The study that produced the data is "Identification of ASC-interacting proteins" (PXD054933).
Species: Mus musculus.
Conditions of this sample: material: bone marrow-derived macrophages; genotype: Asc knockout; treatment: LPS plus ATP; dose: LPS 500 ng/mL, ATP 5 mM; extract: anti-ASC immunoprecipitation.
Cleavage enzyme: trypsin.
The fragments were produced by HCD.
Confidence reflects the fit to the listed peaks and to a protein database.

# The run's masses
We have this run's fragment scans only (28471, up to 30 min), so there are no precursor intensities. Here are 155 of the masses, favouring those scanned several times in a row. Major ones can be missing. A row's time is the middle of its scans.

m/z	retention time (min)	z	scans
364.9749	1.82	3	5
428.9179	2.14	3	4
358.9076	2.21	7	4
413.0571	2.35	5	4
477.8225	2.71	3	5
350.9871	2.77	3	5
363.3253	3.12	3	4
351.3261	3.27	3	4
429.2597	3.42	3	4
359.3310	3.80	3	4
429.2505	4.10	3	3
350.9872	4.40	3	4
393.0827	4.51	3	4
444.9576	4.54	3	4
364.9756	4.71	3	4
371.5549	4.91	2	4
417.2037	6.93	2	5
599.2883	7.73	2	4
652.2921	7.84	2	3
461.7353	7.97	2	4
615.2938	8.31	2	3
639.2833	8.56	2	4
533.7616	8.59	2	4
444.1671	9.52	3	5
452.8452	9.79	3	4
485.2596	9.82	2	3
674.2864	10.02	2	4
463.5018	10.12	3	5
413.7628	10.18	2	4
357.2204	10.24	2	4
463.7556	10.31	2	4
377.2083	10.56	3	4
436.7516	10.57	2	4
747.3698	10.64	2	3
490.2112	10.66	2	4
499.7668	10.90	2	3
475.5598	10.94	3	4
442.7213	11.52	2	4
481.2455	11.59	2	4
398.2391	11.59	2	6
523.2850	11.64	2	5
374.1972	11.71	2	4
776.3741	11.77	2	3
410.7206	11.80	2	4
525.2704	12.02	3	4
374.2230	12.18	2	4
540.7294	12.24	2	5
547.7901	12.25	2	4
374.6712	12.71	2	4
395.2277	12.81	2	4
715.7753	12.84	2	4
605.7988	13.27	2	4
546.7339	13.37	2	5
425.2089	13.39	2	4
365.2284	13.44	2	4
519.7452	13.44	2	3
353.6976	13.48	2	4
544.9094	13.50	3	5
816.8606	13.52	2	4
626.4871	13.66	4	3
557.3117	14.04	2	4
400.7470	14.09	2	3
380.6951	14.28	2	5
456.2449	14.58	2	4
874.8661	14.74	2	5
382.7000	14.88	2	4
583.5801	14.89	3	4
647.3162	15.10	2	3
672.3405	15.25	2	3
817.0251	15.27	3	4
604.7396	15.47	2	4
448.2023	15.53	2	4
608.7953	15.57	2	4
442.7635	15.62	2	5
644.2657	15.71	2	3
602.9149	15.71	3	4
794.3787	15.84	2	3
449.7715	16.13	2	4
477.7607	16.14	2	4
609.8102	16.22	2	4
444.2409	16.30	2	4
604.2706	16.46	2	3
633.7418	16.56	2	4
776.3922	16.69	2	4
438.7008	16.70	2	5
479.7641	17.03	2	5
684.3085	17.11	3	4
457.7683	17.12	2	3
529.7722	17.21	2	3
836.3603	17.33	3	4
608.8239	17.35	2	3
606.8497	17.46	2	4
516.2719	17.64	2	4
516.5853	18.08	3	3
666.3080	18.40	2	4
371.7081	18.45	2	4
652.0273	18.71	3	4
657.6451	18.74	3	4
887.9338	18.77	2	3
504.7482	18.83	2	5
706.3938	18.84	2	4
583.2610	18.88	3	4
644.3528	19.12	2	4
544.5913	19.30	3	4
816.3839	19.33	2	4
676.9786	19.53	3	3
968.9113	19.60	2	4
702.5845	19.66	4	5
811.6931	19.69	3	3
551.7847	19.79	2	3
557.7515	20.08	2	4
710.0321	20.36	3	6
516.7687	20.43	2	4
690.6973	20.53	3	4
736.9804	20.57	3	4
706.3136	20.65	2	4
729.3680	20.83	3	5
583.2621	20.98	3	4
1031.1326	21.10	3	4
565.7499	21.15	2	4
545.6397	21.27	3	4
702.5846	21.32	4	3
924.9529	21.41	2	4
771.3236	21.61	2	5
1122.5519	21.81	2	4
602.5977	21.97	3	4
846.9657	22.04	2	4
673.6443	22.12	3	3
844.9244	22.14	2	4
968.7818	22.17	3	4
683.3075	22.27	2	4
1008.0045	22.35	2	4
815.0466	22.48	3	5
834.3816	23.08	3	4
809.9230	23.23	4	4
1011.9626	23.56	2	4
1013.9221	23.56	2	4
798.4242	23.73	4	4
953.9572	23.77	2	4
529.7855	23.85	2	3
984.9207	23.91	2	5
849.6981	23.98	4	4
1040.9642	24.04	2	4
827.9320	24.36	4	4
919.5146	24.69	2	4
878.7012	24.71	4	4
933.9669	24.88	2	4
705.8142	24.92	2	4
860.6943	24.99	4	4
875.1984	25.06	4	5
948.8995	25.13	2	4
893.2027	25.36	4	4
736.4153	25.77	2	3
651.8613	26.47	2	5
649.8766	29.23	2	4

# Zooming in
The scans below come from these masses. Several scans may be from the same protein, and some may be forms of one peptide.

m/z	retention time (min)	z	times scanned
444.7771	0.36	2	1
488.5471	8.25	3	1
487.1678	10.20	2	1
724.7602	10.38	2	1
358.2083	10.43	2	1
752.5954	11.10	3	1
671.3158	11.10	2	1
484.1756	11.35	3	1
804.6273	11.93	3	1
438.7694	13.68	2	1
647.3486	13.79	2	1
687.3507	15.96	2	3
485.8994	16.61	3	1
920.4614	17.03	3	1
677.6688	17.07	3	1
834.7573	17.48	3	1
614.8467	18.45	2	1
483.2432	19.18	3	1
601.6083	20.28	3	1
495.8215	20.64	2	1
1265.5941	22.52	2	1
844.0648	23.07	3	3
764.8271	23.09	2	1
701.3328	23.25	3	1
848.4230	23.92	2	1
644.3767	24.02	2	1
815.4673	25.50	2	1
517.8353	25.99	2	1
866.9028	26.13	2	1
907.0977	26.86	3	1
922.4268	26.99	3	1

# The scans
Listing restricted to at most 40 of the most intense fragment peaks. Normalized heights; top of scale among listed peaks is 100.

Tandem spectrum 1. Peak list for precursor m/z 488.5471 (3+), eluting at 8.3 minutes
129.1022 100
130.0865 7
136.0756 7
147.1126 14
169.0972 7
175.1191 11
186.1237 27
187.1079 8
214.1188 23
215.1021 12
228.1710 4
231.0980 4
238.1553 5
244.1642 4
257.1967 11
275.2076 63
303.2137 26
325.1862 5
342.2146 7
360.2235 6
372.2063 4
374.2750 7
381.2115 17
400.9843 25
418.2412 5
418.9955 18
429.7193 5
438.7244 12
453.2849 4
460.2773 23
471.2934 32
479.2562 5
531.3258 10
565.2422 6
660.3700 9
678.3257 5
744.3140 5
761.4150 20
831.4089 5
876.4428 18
Peptide: C[+58.0055]TKEEHLC[+58.0055]TQR
ID confidence: good, 90%
Alternative assignments: none
Protein: Isoform 2 of Tropomyosin alpha-3 chain (Tpm3, P21107-2) (or a close relative)
What each peak is: y1 175.1191 | y4 565.2422 | y5 678.3257
Further peaks fit a co-eluting peptide: VDTEIDKR [z=2] - b2 215.1021 | y2 303.2137 | y3 418.2412 | y4 531.3258 | y5 660.3700 | y6 761.4150 | y7 876.4428

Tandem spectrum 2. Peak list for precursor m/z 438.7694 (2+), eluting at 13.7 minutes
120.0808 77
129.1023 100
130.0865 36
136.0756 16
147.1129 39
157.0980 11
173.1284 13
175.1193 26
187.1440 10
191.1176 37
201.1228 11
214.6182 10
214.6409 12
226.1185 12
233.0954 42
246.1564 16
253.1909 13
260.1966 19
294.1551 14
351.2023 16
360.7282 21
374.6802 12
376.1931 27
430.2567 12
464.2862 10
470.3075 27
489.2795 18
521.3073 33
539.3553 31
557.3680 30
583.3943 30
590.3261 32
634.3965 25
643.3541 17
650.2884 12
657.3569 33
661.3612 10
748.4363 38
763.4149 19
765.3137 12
Peptide: KNIGLGFK
ID confidence: firm, 99%
Alternative assignments: none
Protein: Small ribosomal subunit protein uS17 (Rps11, P62281)
What each peak is: immonium F 120.0808 | y1-H2O 129.1023 | y1-NH3 130.0865 | y1 147.1129 | b2-NH3 226.1185 | y3 351.2023 | p-NH3^2+ 430.2567 | y4 464.2862 | y5 521.3073 | y6 634.3965 | y7 748.4363

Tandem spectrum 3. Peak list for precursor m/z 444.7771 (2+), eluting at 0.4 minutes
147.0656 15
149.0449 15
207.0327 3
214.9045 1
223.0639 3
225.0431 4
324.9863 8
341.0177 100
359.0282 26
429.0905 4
Peptide: none found

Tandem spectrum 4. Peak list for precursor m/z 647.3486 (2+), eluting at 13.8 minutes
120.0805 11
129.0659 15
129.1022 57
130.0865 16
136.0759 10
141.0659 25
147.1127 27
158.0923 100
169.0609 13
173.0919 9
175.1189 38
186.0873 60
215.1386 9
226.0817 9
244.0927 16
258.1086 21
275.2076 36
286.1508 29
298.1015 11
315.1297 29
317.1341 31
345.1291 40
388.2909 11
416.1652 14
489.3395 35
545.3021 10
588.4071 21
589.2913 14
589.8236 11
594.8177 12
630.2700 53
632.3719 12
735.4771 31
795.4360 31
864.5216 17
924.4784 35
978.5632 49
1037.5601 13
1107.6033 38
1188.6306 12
Peptide: unidentified
Part of the spectrum fits: GAELEYESLKR [z=2] - b2 129.0659 | y1 175.1189 | b3 258.1086 | y5 632.3719 | y6 795.4360 | y7 924.4784 | y8 1037.5601

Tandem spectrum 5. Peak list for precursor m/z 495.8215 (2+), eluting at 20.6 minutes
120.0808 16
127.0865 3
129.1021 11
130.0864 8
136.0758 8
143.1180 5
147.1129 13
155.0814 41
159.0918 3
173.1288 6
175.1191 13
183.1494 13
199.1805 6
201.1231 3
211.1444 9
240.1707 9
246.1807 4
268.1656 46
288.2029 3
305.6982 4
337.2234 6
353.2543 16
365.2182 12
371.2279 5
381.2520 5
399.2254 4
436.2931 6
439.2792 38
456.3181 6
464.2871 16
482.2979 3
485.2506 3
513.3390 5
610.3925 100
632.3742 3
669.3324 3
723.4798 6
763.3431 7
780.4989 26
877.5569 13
Peptide: LPGLPGPLVK
ID confidence: firm, 99%
Alternative assignments: none
Protein: Macrophage-expressed gene 1 protein (Mpeg1, A1L314)
What each peak is: int(PG-CO) 127.0865 | y1-H2O 129.1021 | y1-NH3 130.0864 | y1 147.1129 | int(PG) 155.0814 | a2 183.1494 | b2 211.1444 | a3 240.1707 | y2 246.1807 | b3 268.1656 | y6^2+ 305.6982 | a4 353.2543 | int(PGLP) 365.2182 | b4 381.2520 | y9^2+ 439.2792 | y4 456.3181 | int(PGPLV) 464.2871 | y5 513.3390 | y6 610.3925 | b7 632.3742 | y7 723.4798 | y8 780.4989 | y9 877.5569

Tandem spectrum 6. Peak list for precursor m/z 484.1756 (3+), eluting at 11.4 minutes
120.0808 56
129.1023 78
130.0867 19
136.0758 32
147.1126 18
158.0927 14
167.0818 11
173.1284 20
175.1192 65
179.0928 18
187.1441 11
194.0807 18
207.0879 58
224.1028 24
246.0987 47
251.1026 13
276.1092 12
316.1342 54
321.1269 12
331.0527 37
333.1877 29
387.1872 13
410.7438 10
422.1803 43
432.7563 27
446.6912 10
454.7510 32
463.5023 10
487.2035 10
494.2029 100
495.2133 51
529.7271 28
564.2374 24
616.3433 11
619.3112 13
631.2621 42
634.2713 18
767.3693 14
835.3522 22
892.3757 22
Peptide: HC[+58.0055]C[+58.0055]PGGFHC[+58.0055]SAR with an M+2 precursor
ID confidence: good, 85%
Alternative assignments: none
Protein: Progranulin (Grn, P28798)
What each peak is: immonium F 120.0808 | y1-NH3 158.0927 | y1 175.1192 | y5^2+ 316.1342 | y3 333.1877 | y8^2+ 446.6912 | y4 494.2029 | y9^2+ 495.2133 | y5 631.2621 | y7 835.3522 | y8 892.3757

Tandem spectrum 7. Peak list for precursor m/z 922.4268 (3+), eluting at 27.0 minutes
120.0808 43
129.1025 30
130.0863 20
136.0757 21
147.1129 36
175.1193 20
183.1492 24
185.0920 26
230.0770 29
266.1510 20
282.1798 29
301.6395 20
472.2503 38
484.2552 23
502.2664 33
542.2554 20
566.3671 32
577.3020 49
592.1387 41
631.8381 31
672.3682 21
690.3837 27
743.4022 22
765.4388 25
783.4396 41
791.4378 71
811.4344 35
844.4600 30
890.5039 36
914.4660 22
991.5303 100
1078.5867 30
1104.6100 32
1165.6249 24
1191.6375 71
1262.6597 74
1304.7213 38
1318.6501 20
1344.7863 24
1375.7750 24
Peptide: APSVFPLAPC[+58.0055]C[+58.0055]GDT[+27.9949]PSSTVTLGC[+58.0055]LVK
ID confidence: speculative, 35%
Alternative assignments: none
What each peak is: immonium F 120.0808 | y1-H2O 129.1025 | y1-NH3 130.0863 | y1 147.1129 | int(PS) 185.0920 | int(PLA) 282.1798 | b5-H2O 484.2552 | b5 502.2664 | y5 577.3020 | int(PC[+58.0055]C[+58.0055]GD) 592.1387 | y12^2+ 631.8381 | y6 690.3837 | b8-H2O 765.4388 | b8 783.4396 | y7 791.4378 | y8 890.5039 | y10 1078.5867 | y11 1165.6249 | y12 1262.6597

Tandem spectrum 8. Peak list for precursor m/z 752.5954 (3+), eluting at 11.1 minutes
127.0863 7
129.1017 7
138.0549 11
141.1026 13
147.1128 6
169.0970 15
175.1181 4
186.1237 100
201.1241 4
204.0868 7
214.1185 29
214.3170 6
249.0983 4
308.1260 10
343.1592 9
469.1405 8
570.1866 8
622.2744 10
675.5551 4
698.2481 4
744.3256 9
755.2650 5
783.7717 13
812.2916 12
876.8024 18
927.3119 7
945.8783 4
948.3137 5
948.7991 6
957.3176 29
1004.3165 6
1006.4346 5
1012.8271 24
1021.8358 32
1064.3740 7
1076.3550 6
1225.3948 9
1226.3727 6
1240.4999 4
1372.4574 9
Peptide: NVEC[+58.0055]GEGHFC[+58.0055]HDNQTC[+58.0055]C[+58.0055]K
ID confidence: good, 90%
Alternative assignments: none
Protein: Progranulin (Grn, P28798)
What each peak is: y1-H2O 129.1017 | y1 147.1128 | a2 186.1237 | b2 214.1185 | y2 308.1260 | b3 343.1592 | y3 469.1405 | y4 570.1866 | y5 698.2481 | y11^2+ 755.2650 | y12^2+ 783.7717 | y6 812.2916 | y14^2+ 876.8024 | y7 927.3119 | y15-H2O^2+ 948.3137 | y15-NH3^2+ 948.7991 | y15^2+ 957.3176 | y16-H2O^2+ 1012.8271 | y16^2+ 1021.8358 | y8 1064.3740 | y9 1225.3948 | y10 1372.4574

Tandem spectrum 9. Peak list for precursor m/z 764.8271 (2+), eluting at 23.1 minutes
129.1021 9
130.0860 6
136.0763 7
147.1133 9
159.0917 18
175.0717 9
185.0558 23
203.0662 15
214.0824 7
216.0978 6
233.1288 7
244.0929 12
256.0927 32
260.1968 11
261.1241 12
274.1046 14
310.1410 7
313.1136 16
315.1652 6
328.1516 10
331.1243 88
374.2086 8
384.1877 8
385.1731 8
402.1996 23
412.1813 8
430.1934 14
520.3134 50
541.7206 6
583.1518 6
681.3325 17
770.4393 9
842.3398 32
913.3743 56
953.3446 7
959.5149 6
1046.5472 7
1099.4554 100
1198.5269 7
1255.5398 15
Peptide: DSAGVWAC[+58.0055]C[+58.0055]PYLK
ID confidence: good, 90%
Alternative assignments: none
Protein: Progranulin (Grn, P28798)
What each peak is: y1-H2O 129.1021 | y1-NH3 130.0860 | immonium Y 136.0763 | y1 147.1133 | immonium W 159.0917 | a2 175.0717 | b2-H2O 185.0558 | b2 203.0662 | int(SAG) 216.0978 | int(PY-CO) 233.1288 | b3-H2O 256.0927 | y2 260.1968 | int(PY) 261.1241 | b3 274.1046 | b4-H2O 313.1136 | int(SAGV) 315.1652 | b4 331.1243 | int(PYL) 374.2086 | a5 402.1996 | b5-H2O 412.1813 | b5 430.1934 | y4 520.3134 | y8-NH3^2+ 541.7206 | int(C[+58.0055]C[+58.0055]PY) 583.1518 | y5 681.3325 | y6 842.3398 | y7 913.3743 | y8 1099.4554 | y9 1198.5269 | y10 1255.5398

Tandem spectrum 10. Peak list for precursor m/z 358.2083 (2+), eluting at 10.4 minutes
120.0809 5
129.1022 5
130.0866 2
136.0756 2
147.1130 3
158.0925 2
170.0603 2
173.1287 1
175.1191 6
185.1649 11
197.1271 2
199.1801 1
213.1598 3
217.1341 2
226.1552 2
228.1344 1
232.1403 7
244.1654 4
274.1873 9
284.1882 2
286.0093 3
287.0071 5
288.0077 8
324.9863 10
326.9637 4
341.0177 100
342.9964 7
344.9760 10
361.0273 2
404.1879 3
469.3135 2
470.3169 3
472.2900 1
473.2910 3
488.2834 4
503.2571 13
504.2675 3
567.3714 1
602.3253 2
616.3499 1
Peptide: LVVGDGR
ID confidence: good, 85%
Alternative assignments: none
Protein: Protein-L-isoaspartate(D-aspartate) O-methyltransferase (Pcmt1, P23506)
What each peak is: y1-NH3 158.0925 | y1 175.1191 | a2 185.1649 | b2 213.1598 | y2 232.1403 | y4 404.1879 | y5 503.2571 | y6 602.3253

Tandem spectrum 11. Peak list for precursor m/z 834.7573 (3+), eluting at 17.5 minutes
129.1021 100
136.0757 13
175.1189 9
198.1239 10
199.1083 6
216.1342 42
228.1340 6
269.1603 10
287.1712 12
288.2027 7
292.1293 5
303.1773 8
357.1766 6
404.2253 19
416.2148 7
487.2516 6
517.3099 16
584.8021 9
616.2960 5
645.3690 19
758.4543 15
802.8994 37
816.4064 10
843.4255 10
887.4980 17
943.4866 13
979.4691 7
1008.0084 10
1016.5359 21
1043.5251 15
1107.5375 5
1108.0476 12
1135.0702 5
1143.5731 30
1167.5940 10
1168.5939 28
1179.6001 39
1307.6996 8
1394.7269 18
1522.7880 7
Peptide: unidentified

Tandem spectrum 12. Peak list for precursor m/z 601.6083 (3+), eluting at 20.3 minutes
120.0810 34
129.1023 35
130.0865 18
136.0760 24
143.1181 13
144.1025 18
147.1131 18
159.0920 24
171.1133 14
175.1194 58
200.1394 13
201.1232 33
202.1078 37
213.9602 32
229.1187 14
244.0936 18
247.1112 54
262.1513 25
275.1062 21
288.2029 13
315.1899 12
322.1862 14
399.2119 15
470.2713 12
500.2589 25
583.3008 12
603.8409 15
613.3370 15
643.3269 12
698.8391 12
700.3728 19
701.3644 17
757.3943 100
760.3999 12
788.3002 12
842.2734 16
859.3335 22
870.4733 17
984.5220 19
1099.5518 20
Peptide: IC[+58.0055]DQWDNLGSLTHSR
ID confidence: good, 90%
Alternative assignments: none
Protein: Alpha-actinin-4 (Actn4, P57780)
What each peak is: int(LG-CO) 143.1181 | immonium W 159.0920 | int(LG) 171.1133 | y1 175.1194 | int(SL) 201.1232 | int(DQ) 244.0936 | a2 247.1112 | y2 262.1513 | b2 275.1062 | y3 399.2119 | y4 500.2589 | y5 613.3370 | y11^2+ 643.3269 | y12-NH3^2+ 698.8391 | y6 700.3728 | y7 757.3943 | y8 870.4733 | y9 984.5220 | y10 1099.5518

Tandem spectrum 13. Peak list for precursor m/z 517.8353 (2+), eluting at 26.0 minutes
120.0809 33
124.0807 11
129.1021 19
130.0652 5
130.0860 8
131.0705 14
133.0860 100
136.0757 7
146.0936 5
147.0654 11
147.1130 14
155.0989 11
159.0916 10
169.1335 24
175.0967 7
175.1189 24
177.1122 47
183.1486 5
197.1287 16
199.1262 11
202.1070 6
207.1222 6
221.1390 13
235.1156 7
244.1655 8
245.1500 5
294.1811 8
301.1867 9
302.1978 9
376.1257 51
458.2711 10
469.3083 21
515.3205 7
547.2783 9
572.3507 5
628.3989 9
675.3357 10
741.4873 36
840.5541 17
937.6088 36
Peptide: PPVLLTLGPK
ID confidence: firm, 99%
Alternative assignments: none
Protein: Progranulin (Grn, P28798)
What each peak is: y1-H2O 129.1021 | y1-NH3 130.0860 | y1 147.1130 | y2 244.1655 | b3 294.1811 | y3 301.1867 | y9^2+ 469.3083 | y5 515.3205 | y6 628.3989 | y7 741.4873 | y8 840.5541 | y9 937.6088

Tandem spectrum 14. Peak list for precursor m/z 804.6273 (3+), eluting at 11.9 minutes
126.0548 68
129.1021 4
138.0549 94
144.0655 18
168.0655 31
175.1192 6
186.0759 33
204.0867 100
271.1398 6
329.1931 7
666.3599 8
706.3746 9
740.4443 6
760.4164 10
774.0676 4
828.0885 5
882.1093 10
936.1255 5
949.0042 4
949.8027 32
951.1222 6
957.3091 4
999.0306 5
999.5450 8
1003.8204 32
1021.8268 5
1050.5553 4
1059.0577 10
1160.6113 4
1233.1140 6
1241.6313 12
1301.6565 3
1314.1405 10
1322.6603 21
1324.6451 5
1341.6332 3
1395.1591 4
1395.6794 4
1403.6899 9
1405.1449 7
Peptide: VGNVEC[+58.0055]GEGHFC[+58.0055]HDNQTC[+58.0055]C[+58.0055]K
ID confidence: tentative, 60%
Alternative assignments: none
Protein: Progranulin (Grn, P28798), if the peptide is right
What each peak is: a2 129.1021 | b3 271.1398 | y15^2+ 957.3091 | y16^2+ 1021.8268

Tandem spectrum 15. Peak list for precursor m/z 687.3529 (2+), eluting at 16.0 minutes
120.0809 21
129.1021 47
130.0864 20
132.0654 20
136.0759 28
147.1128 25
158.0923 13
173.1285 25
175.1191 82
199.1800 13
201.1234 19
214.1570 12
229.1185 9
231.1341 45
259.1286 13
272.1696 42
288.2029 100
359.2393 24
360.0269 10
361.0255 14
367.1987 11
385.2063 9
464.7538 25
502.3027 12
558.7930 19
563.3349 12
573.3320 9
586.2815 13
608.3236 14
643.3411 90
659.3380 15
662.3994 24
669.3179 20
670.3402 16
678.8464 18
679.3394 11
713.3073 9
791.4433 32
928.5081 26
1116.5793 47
Peptide: no reliable match

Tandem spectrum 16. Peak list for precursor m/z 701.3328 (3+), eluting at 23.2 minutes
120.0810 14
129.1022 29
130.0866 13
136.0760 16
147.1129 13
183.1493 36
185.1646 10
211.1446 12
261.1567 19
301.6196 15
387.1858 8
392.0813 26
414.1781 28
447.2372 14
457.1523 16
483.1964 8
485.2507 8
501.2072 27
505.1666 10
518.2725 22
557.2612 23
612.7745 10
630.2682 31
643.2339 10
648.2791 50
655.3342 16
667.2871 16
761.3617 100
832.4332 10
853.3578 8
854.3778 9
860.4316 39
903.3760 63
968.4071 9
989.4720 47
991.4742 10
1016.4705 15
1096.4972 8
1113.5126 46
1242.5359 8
Peptide: [+42.0106]-AYHSFLVEPISC[+58.0055]HAWNK
ID confidence: good, 90%
Alternative assignments: none
Protein: Actin-related protein 2/3 complex subunit 1B (Arpc1b, Q9WV32)
What each peak is: immonium F 120.0810 | y1-H2O 129.1022 | y1-NH3 130.0866 | immonium Y 136.0760 | y1 147.1129 | int(PI-CO) 183.1493 | int(PI) 211.1446 | y2 261.1567 | b3 414.1781 | y3 447.2372 | int(SC[+58.0055]HA) 457.1523 | b4-H2O 483.1964 | int(HSFL) 485.2507 | b4 501.2072 | y4 518.2725 | y9^2+ 557.2612 | y10-H2O^2+ 612.7745 | b5-H2O 630.2682 | b5 648.2791 | y5 655.3342 | int(PISC[+58.0055]HA) 667.2871 | b6 761.3617 | a7 832.4332 | b7 860.4316 | y7 903.3760 | b8 989.4720 | y8 1016.4705 | y9-NH3 1096.4972 | y9 1113.5126

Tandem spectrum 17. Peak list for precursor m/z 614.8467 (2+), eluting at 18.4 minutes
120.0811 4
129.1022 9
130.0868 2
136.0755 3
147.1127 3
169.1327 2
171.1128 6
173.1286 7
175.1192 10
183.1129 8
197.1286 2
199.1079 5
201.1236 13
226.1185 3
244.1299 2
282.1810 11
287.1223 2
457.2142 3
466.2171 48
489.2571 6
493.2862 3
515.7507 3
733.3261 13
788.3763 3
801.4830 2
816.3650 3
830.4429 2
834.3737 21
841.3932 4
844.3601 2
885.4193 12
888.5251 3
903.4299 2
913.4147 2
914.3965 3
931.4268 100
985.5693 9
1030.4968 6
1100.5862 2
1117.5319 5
Peptide: KDPSAIDTLLR
ID confidence: good, 90%
Alternative assignments: none
Protein: Interferon-induced protein with tetratricopeptide repeats 2 (Ifit2, Q64112)
What each peak is: y1 175.1192 | b2-H2O 226.1185 | b2 244.1299 | y9^2+ 493.2862 | y7 801.4830 | y8 888.5251 | y9 985.5693 | y10 1100.5862

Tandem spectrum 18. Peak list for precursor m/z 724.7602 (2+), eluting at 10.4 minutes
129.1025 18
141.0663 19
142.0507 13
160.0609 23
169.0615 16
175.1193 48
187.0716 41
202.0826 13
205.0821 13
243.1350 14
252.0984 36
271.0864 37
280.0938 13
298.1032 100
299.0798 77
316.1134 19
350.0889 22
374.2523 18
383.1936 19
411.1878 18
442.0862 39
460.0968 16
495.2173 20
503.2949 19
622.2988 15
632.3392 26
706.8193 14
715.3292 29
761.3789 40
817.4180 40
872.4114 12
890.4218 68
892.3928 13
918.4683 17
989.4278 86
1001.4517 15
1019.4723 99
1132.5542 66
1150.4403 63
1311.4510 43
Peptide: HC[+58.0055]C[+58.0055]PGGFHC[+58.0055]SAR
ID confidence: good, 90%
Alternative assignments: none
Protein: Progranulin (Grn, P28798)
What each peak is: y1 175.1193 | a2 271.0864 | b2 299.0798 | b3-H2O 442.0862 | b3 460.0968 | y9^2+ 495.2173 | y9 989.4278 | y10 1150.4403 | y11 1311.4510

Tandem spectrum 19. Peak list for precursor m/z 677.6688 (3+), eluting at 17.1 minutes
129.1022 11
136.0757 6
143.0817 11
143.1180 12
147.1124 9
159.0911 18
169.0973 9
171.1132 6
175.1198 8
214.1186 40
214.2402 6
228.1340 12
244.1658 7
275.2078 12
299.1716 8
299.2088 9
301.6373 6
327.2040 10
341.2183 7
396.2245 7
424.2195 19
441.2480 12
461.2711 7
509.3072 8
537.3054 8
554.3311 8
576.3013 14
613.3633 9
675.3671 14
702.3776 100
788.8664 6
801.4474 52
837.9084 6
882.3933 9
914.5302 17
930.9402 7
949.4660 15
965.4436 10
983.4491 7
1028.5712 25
Peptide: VAWVSHDSTVC[+58.0055]LVDADKK
ID confidence: good, 90%
Alternative assignments: none
Protein: Actin-related protein 2/3 complex subunit 1B (Arpc1b, Q9WV32)
What each peak is: y1-H2O 129.1022 | a2 143.1180 | y1 147.1124 | immonium W 159.0911 | b2 171.1132 | y2 275.2078 | y4 461.2711 | y5 576.3013 | y6 675.3671 | y15^2+ 837.9084 | y16^2+ 930.9402 | y8 949.4660 | b9-H2O 965.4436 | b9 983.4491
Further peaks fit a co-eluting peptide: AAALNIVPTGTGAAK [z=2] - b2 143.0817 | b3 214.1186 | b4 327.2040 | b5 441.2480 | b6 554.3311 | y8 702.3776 | y9 801.4474 | y10 914.5302 | y11 1028.5712

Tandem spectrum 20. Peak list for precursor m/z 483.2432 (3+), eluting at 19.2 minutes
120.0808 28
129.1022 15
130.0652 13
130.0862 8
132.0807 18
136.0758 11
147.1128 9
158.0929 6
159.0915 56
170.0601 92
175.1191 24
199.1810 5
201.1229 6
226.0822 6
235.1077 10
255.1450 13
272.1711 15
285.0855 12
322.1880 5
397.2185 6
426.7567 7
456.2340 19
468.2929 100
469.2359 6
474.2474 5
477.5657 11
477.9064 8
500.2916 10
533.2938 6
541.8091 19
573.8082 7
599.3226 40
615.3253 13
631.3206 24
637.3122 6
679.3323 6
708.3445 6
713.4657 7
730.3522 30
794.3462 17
Peptide: WDM(ox)FLRDPVPR
ID confidence: firm, 99%
Alternative assignments: none
Protein: Progranulin (Grn, P28798)
What each peak is: immonium F 120.0808 | y1-NH3 158.0929 | immonium W 159.0915 | y1 175.1191 | y2-NH3 255.1450 | y2 272.1711 | y7^2+ 426.7567 | y4 468.2929 | p-NH3^3+ 477.5657 | y8^2+ 500.2916 | y9-CH4SO^2+ 541.8091 | y9^2+ 573.8082 | y10-CH4SO^2+ 599.3226 | y10^2+ 631.3206 | b10^2+ 637.3122

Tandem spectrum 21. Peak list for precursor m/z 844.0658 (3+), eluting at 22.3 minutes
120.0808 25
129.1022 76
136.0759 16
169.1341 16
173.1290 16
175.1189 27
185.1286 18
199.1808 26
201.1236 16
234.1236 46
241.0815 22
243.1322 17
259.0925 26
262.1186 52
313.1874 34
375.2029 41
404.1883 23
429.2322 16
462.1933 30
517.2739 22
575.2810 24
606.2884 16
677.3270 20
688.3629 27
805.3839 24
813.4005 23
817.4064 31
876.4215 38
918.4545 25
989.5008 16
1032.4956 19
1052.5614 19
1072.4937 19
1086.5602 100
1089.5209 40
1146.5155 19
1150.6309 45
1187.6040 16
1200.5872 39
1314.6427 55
Peptide: IAQLEEELE(-h2o)EEQSNM(ox)ELLNDR
ID confidence: speculative, 10%
Alternative assignments: IAQLEEELEE(-h2o)EQSNM(ox)ELLNDR, speculative, 5%; IAQLEEELEEE(-h2o)QSNM(ox)ELLNDR, speculative, 5%; IAQLEEELEEEQS(-h2o)NM(ox)ELLNDR, speculative, 5%
These differ only in where the modification sits.
Protein: Myosin-10 (Myh10, Q61879), if the peptide is right
What each peak is for the first candidate: y1 175.1189 | b2 185.1286 | b3 313.1874 | y3 404.1883 | y4 517.2739 | b7 813.4005

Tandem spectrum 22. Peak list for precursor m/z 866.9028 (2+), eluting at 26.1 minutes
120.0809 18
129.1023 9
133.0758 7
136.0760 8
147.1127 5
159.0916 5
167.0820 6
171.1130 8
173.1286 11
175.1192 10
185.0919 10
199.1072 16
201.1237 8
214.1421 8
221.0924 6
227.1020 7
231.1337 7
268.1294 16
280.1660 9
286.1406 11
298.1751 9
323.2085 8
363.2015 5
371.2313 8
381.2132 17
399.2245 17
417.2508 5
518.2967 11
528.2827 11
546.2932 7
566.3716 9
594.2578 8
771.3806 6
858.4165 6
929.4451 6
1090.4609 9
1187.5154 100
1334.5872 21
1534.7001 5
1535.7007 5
Peptide: TPSLFPC[+58.0055]ASGAFSSFR
ID confidence: good, 90%
Alternative assignments: none
Protein: Galectin-3-binding protein (Lgals3bp, Q07797)
What each peak is: immonium F 120.0809 | int(PS-H2O) 167.0820 | a2 171.1130 | int(SL-CO) 173.1286 | y1 175.1192 | int(PS) 185.0919 | b2 199.1072 | int(SL) 201.1237 | b3-H2O 268.1294 | int(PSL-H2O) 280.1660 | b3 286.1406 | int(PSL) 298.1751 | a4 371.2313 | b4-H2O 381.2132 | b4 399.2245 | a5 518.2967 | b5-H2O 528.2827 | b5 546.2932 | y11^2+ 594.2578 | y7 771.3806 | y8 858.4165 | y9 929.4451 | y10 1090.4609 | y11 1187.5154 | y12 1334.5872 | y14 1534.7001 | y14 M+1 1535.7007

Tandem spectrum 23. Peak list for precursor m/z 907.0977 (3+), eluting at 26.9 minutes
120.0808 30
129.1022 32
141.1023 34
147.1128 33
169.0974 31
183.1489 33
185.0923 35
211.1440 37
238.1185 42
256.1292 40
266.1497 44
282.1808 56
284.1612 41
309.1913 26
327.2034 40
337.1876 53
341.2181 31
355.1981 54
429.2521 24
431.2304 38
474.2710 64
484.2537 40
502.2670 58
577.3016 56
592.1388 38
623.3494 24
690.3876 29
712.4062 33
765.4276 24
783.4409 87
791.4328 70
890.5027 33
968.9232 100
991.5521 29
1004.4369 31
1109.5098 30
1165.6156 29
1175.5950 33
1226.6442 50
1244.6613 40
Peptide: APSVFPLAPC[+58.0055]C[+58.0055]GDTPS[-18.0106]STVTLGC[+58.0055]LVK
ID confidence: speculative, 15%
Alternative assignments: APSVFPLAPC[+58.0055]C[+58.0055]GDTPSS[-18.0106]TVTLGC[+58.0055]LVK, speculative, 15%
These differ only in where the modification sits.
What each peak is for the first candidate: immonium F 120.0808 | y1-H2O 129.1022 | a2 141.1023 | y1 147.1128 | b2 169.0974 | int(PL-CO) 183.1489 | int(PS) 185.0923 | int(PL) 211.1440 | b3-H2O 238.1185 | b3 256.1292 | int(PSV-H2O) 266.1497 | int(PLA) 282.1808 | int(PSV) 284.1612 | a4 327.2034 | b4-H2O 337.1876 | b4 355.1981 | int(FPLA) 429.2521 | int(PSVF) 431.2304 | a5 474.2710 | b5-H2O 484.2537 | b5 502.2670 | y5 577.3016 | int(PC[+58.0055]C[+58.0055]GD) 592.1388 | y6 690.3876 | b7 712.4062 | b8-H2O 765.4276 | b8 783.4409 | y7 791.4328 | y8 890.5027 | y18^2+ 968.9232 | y9 991.5521 | y19^2+ 1004.4369 | y21^2+ 1109.5098 | y12-H2O 1226.6442 | y12 1244.6613

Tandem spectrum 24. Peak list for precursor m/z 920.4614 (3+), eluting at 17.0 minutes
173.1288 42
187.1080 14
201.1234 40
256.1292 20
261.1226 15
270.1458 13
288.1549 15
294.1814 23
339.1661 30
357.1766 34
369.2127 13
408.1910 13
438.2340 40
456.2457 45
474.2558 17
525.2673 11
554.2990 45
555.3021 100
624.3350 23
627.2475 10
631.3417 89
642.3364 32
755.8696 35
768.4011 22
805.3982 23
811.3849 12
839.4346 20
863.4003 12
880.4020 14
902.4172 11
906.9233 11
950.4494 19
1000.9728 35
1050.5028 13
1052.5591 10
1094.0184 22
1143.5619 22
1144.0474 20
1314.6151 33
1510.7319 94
Peptide: SLSSVVSVTSSSQPVTC[+58.0055]NVAHPATNTK
ID confidence: good, 90%
Alternative assignments: none
What each peak is: a2 173.1288 | int(SV) 187.1080 | b2 201.1234 | b3-H2O 270.1458 | b3 288.1549 | b4-H2O 357.1766 | b5-H2O 456.2457 | b5 474.2558 | y6 631.3417 | b7-H2O 642.3364 | y14^2+ 755.8696 | y7 768.4011 | y15-NH3^2+ 811.3849 | y8 839.4346 | y17^2+ 906.9233 | y18^2+ 950.4494 | y19^2+ 1000.9728 | y20^2+ 1050.5028 | y10 1052.5591 | y21^2+ 1094.0184 | y22^2+ 1143.5619 | y12 1314.6151 | y14 1510.7319

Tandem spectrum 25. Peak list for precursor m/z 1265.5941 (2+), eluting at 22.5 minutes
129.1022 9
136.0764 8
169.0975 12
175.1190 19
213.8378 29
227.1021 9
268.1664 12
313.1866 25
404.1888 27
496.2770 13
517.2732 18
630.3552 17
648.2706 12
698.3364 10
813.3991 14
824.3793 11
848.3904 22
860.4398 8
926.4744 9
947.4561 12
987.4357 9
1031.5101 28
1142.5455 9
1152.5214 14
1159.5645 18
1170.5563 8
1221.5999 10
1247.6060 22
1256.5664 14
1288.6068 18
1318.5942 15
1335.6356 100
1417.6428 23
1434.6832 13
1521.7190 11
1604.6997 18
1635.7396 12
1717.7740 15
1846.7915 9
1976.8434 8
Peptide: IAQLEEELEE(-h2o)EQSNM(ox)ELLNDR
ID confidence: speculative, 10%
Alternative assignments: IAQLEEELEEE(-h2o)QSNM(ox)ELLNDR, speculative, 10%; IAQLEEELE(-h2o)EEQSNM(ox)ELLNDR, speculative, 10%; IAQLEEELEEEQS(-h2o)NM(ox)ELLNDR, speculative, 5%
These differ only in where the modification sits.
Protein: Myosin-10 (Myh10, Q61879), if the peptide is right
What each peak is for the first candidate: y1 175.1190 | b3 313.1866 | y3 404.1888 | y4 517.2732 | y5 630.3552 | b7 813.3991 | b8 926.4744 | p-H2O^2+ 1256.5664 | y13 1604.6997 | y14 1717.7740 | y15 1846.7915

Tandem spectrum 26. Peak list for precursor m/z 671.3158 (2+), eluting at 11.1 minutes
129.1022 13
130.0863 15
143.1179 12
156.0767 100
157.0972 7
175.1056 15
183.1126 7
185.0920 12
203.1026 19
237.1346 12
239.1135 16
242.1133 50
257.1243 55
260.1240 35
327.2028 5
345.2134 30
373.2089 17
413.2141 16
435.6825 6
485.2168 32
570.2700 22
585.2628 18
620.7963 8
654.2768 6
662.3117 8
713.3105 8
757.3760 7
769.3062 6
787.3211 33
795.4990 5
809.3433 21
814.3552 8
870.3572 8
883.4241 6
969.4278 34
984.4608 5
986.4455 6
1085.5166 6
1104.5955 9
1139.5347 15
Peptide: AANVGSMSQYWK
ID confidence: fair, 70%
Alternative assignments: none
Protein: Protein CASP (Cux1, P70403), if the peptide is right
What each peak is: y1-H2O 129.1022 | y1-NH3 130.0863 | b3-H2O 239.1135 | b3 257.1243 | b5 413.2141 | y8-NH3^2+ 485.2168 | p-H2O^2+ 662.3117 | y8-NH3 969.4278 | y8 986.4455 | y9 1085.5166

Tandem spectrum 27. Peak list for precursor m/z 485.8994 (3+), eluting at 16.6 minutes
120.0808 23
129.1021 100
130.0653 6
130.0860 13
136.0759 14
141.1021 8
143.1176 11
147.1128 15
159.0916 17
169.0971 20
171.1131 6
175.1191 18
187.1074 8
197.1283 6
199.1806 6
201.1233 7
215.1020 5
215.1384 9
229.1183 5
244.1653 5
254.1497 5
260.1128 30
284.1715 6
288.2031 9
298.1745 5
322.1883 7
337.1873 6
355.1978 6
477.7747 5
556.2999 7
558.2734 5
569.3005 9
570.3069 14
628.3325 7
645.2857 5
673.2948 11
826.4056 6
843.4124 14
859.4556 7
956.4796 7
Peptide: ESN[+0.9840]PALGIDC[+58.0055]LHK
ID confidence: fair, 75%
Alternative assignments: ESNPALGIDC[+58.0055]LHK with an M+1 precursor, speculative, 5%
The 1 Da shift has two readings: isotope or deamidation.
Protein: T-complex protein 1 subunit epsilon (Cct5, P80316), if the peptide is right
What each peak is for the first candidate: y1-H2O 129.1021 | y1-NH3 130.0860 | y1 147.1128 | y2 284.1715 | y4 558.2734 | y5 673.2948 | y7 843.4124 | y8 956.4796

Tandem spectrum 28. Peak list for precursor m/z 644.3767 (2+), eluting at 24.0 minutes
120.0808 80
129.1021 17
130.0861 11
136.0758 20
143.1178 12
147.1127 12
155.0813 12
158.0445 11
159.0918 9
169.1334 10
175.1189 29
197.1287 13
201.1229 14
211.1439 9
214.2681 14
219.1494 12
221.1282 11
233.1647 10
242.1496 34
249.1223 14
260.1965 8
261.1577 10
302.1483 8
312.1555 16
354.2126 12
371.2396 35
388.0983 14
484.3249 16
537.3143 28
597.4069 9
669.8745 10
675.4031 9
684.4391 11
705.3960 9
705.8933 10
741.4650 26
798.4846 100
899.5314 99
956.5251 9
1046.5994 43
Peptide: AGIFTGGSLLPVR
ID confidence: firm, 99%
Alternative assignments: none
Protein: Macrophage-expressed gene 1 protein (Mpeg1, A1L314)
What each peak is: immonium F 120.0808 | int(PV-CO) 169.1334 | y1 175.1189 | int(PV) 197.1287 | int(SL) 201.1229 | int(LP) 211.1439 | int(FT-CO) 221.1282 | int(IF-CO) 233.1647 | b3 242.1496 | int(FT) 249.1223 | int(IF) 261.1577 | y3-NH3 354.2126 | y3 371.2396 | y4 484.3249 | y5 597.4069 | y6 684.4391 | y7 741.4650 | y8 798.4846 | y9 899.5314 | y10 1046.5994

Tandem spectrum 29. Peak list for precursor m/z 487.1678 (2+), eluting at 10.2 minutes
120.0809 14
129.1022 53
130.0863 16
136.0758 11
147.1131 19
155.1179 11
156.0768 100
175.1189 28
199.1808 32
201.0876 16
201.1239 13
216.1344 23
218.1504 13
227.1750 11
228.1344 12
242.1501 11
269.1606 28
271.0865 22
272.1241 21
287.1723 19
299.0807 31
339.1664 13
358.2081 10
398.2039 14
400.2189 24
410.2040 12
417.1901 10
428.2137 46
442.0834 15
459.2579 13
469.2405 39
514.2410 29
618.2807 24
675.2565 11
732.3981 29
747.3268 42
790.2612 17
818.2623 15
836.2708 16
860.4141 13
Against scan 18, this peptide measures about 475.18 Da lighter. Recurring here: scan 18's b2. Shifted by that mass: scan 18's y9 to 514.2410 (y5 here), y10 to 675.2565 (y6 here), y11 to 836.2708 (y7 here).
Peptide: HC[+58.0055]C[+58.0055]PGGFH
ID confidence: good, 85%
Alternative assignments: none
Protein: Progranulin (Grn, P28798)
What each peak is: immonium F 120.0809 | y1 156.0768 | a2 271.0865 | b2 299.0807 | y4 417.1901 | b3-H2O 442.0834 | y5 514.2410 | y6 675.2565 | a7 790.2612 | b7 818.2623 | y7 836.2708

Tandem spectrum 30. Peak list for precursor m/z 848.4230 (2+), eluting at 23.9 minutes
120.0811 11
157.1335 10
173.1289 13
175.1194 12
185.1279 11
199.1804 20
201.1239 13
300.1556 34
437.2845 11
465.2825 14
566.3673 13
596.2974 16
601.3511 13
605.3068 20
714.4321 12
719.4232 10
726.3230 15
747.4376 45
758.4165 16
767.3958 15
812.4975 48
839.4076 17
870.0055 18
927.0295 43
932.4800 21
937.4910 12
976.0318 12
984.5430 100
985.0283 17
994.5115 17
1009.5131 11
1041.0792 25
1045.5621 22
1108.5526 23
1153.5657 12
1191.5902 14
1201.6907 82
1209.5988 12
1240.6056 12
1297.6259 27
Peptide: ALDVGSGSGILTAC[+58.0055]FAR
ID confidence: good, 90%
Alternative assignments: none
Protein: Protein-L-isoaspartate(D-aspartate) O-methyltransferase (Pcmt1, P23506)
What each peak is: immonium F 120.0811 | a2 157.1335 | y1 175.1194 | b2 185.1279 | b3 300.1556 | y6 726.3230 | y7 839.4076 | y9 1009.5131 | y11 1153.5657 | y12 1240.6056 | y13 1297.6259

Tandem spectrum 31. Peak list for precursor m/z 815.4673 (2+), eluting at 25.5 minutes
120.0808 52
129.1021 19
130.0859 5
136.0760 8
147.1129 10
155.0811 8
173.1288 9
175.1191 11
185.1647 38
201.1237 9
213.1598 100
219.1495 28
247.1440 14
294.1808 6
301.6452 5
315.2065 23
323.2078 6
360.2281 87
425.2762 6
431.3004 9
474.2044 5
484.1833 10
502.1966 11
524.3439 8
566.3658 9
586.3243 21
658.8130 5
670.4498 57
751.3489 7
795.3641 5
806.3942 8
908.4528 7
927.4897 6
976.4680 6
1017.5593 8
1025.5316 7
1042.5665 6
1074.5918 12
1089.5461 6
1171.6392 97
Peptide: IVFVPGC[+58.0055]SVPLTIVK
ID confidence: good, 90%
Alternative assignments: none
Protein: Arginine--tRNA ligase, cytoplasmic (Rars1, Q9D0I9)
What each peak is: immonium F 120.0808 | y1-H2O 129.1021 | y1-NH3 130.0859 | y1 147.1129 | int(PG) 155.0811 | a2 185.1647 | b2 213.1598 | int(VF-CO) 219.1495 | int(VF) 247.1440 | b3 360.2281 | int(PLTI) 425.2762 | int(PGC[+58.0055]SV) 502.1966 | int(PLTIV) 524.3439 | y11^2+ 586.3243 | y6 670.4498 | y9 1017.5593 | y10 1074.5918 | y11 1171.6392

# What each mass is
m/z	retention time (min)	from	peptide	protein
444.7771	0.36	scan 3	no label	-
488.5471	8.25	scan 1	C[+58.0055]TKEEHLC[+58.0055]TQR	Tpm3 (or a close relative)
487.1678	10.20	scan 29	HC[+58.0055]C[+58.0055]PGGFH	Grn
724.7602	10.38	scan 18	HC[+58.0055]C[+58.0055]PGGFHC[+58.0055]SAR	Grn
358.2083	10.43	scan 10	LVVGDGR	Pcmt1
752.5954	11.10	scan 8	NVEC[+58.0055]GEGHFC[+58.0055]HDNQTC[+58.0055]C[+58.0055]K	Grn
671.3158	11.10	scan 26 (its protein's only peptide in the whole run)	AANVGSMSQYWK (uncertain)	Cux1, if the peptide is right (rests on one peptide)
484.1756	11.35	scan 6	HC[+58.0055]C[+58.0055]PGGFHC[+58.0055]SAR with an M+2 precursor	Grn
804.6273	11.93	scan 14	VGNVEC[+58.0055]GEGHFC[+58.0055]HDNQTC[+58.0055]C[+58.0055]K (uncertain)	Grn, if the peptide is right
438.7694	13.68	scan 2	KNIGLGFK	Rps11
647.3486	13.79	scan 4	no label	-
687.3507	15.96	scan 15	no label	-
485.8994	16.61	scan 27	ESN[+0.9840]PALGIDC[+58.0055]LHK (uncertain)	Cct5, if the peptide is right
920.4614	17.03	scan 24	SLSSVVSVTSSSQPVTC[+58.0055]NVAHPATNTK	-
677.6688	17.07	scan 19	VAWVSHDSTVC[+58.0055]LVDADKK	Arpc1b
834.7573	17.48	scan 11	no label	-
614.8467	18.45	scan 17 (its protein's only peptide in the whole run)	KDPSAIDTLLR	Ifit2 (rests on one peptide)
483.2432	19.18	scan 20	WDM(ox)FLRDPVPR	Grn
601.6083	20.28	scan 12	IC[+58.0055]DQWDNLGSLTHSR	Actn4
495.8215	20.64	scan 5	LPGLPGPLVK	Mpeg1
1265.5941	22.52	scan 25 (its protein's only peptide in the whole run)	IAQLEEELEE(-h2o)EQSNM(ox)ELLNDR (only a guess)	Myh10, if the peptide is right (rests on one peptide)
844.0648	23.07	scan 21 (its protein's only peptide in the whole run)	IAQLEEELE(-h2o)EEQSNM(ox)ELLNDR (only a guess)	Myh10, if the peptide is right (rests on one peptide)
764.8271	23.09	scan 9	DSAGVWAC[+58.0055]C[+58.0055]PYLK	Grn
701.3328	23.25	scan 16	[+42.0106]-AYHSFLVEPISC[+58.0055]HAWNK	Arpc1b
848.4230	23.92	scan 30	ALDVGSGSGILTAC[+58.0055]FAR	Pcmt1
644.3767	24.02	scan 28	AGIFTGGSLLPVR	Mpeg1
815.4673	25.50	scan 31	IVFVPGC[+58.0055]SVPLTIVK	Rars1
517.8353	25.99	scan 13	PPVLLTLGPK	Grn
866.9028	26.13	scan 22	TPSLFPC[+58.0055]ASGAFSSFR	Lgals3bp
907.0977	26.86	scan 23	APSVFPLAPC[+58.0055]C[+58.0055]GDTPS[-18.0106]STVTLGC[+58.0055]LVK (only a guess)	-
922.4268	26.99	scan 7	APSVFPLAPC[+58.0055]C[+58.0055]GDT[+27.9949]PSSTVTLGC[+58.0055]LVK (only a guess)	-

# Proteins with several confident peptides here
- Scans 5 and 28: 2 peptides of Macrophage-expressed gene 1 protein (Mpeg1, A1L314). These scans cover residues 319-328 and 577-589 of its 713 residues.
- Scans 6, 8, 9, 13, 18, 20 and 29: 6 peptides of Progranulin (Grn, P28798). These scans cover residues 502-511, 514-544, 553-564 and 576-586 of its 589 residues. Scan 14 may belong here too.
- Scans 10 and 30: 2 peptides of Protein-L-isoaspartate(D-aspartate) O-methyltransferase (Pcmt1, P23506). These scans cover residues 82-98 and 138-144 of its 227 residues.
- Scans 16 and 19: 2 peptides of Actin-related protein 2/3 complex subunit 1B (Arpc1b, Q9WV32). These scans cover residues 2-18 and 217-234 of its 372 residues.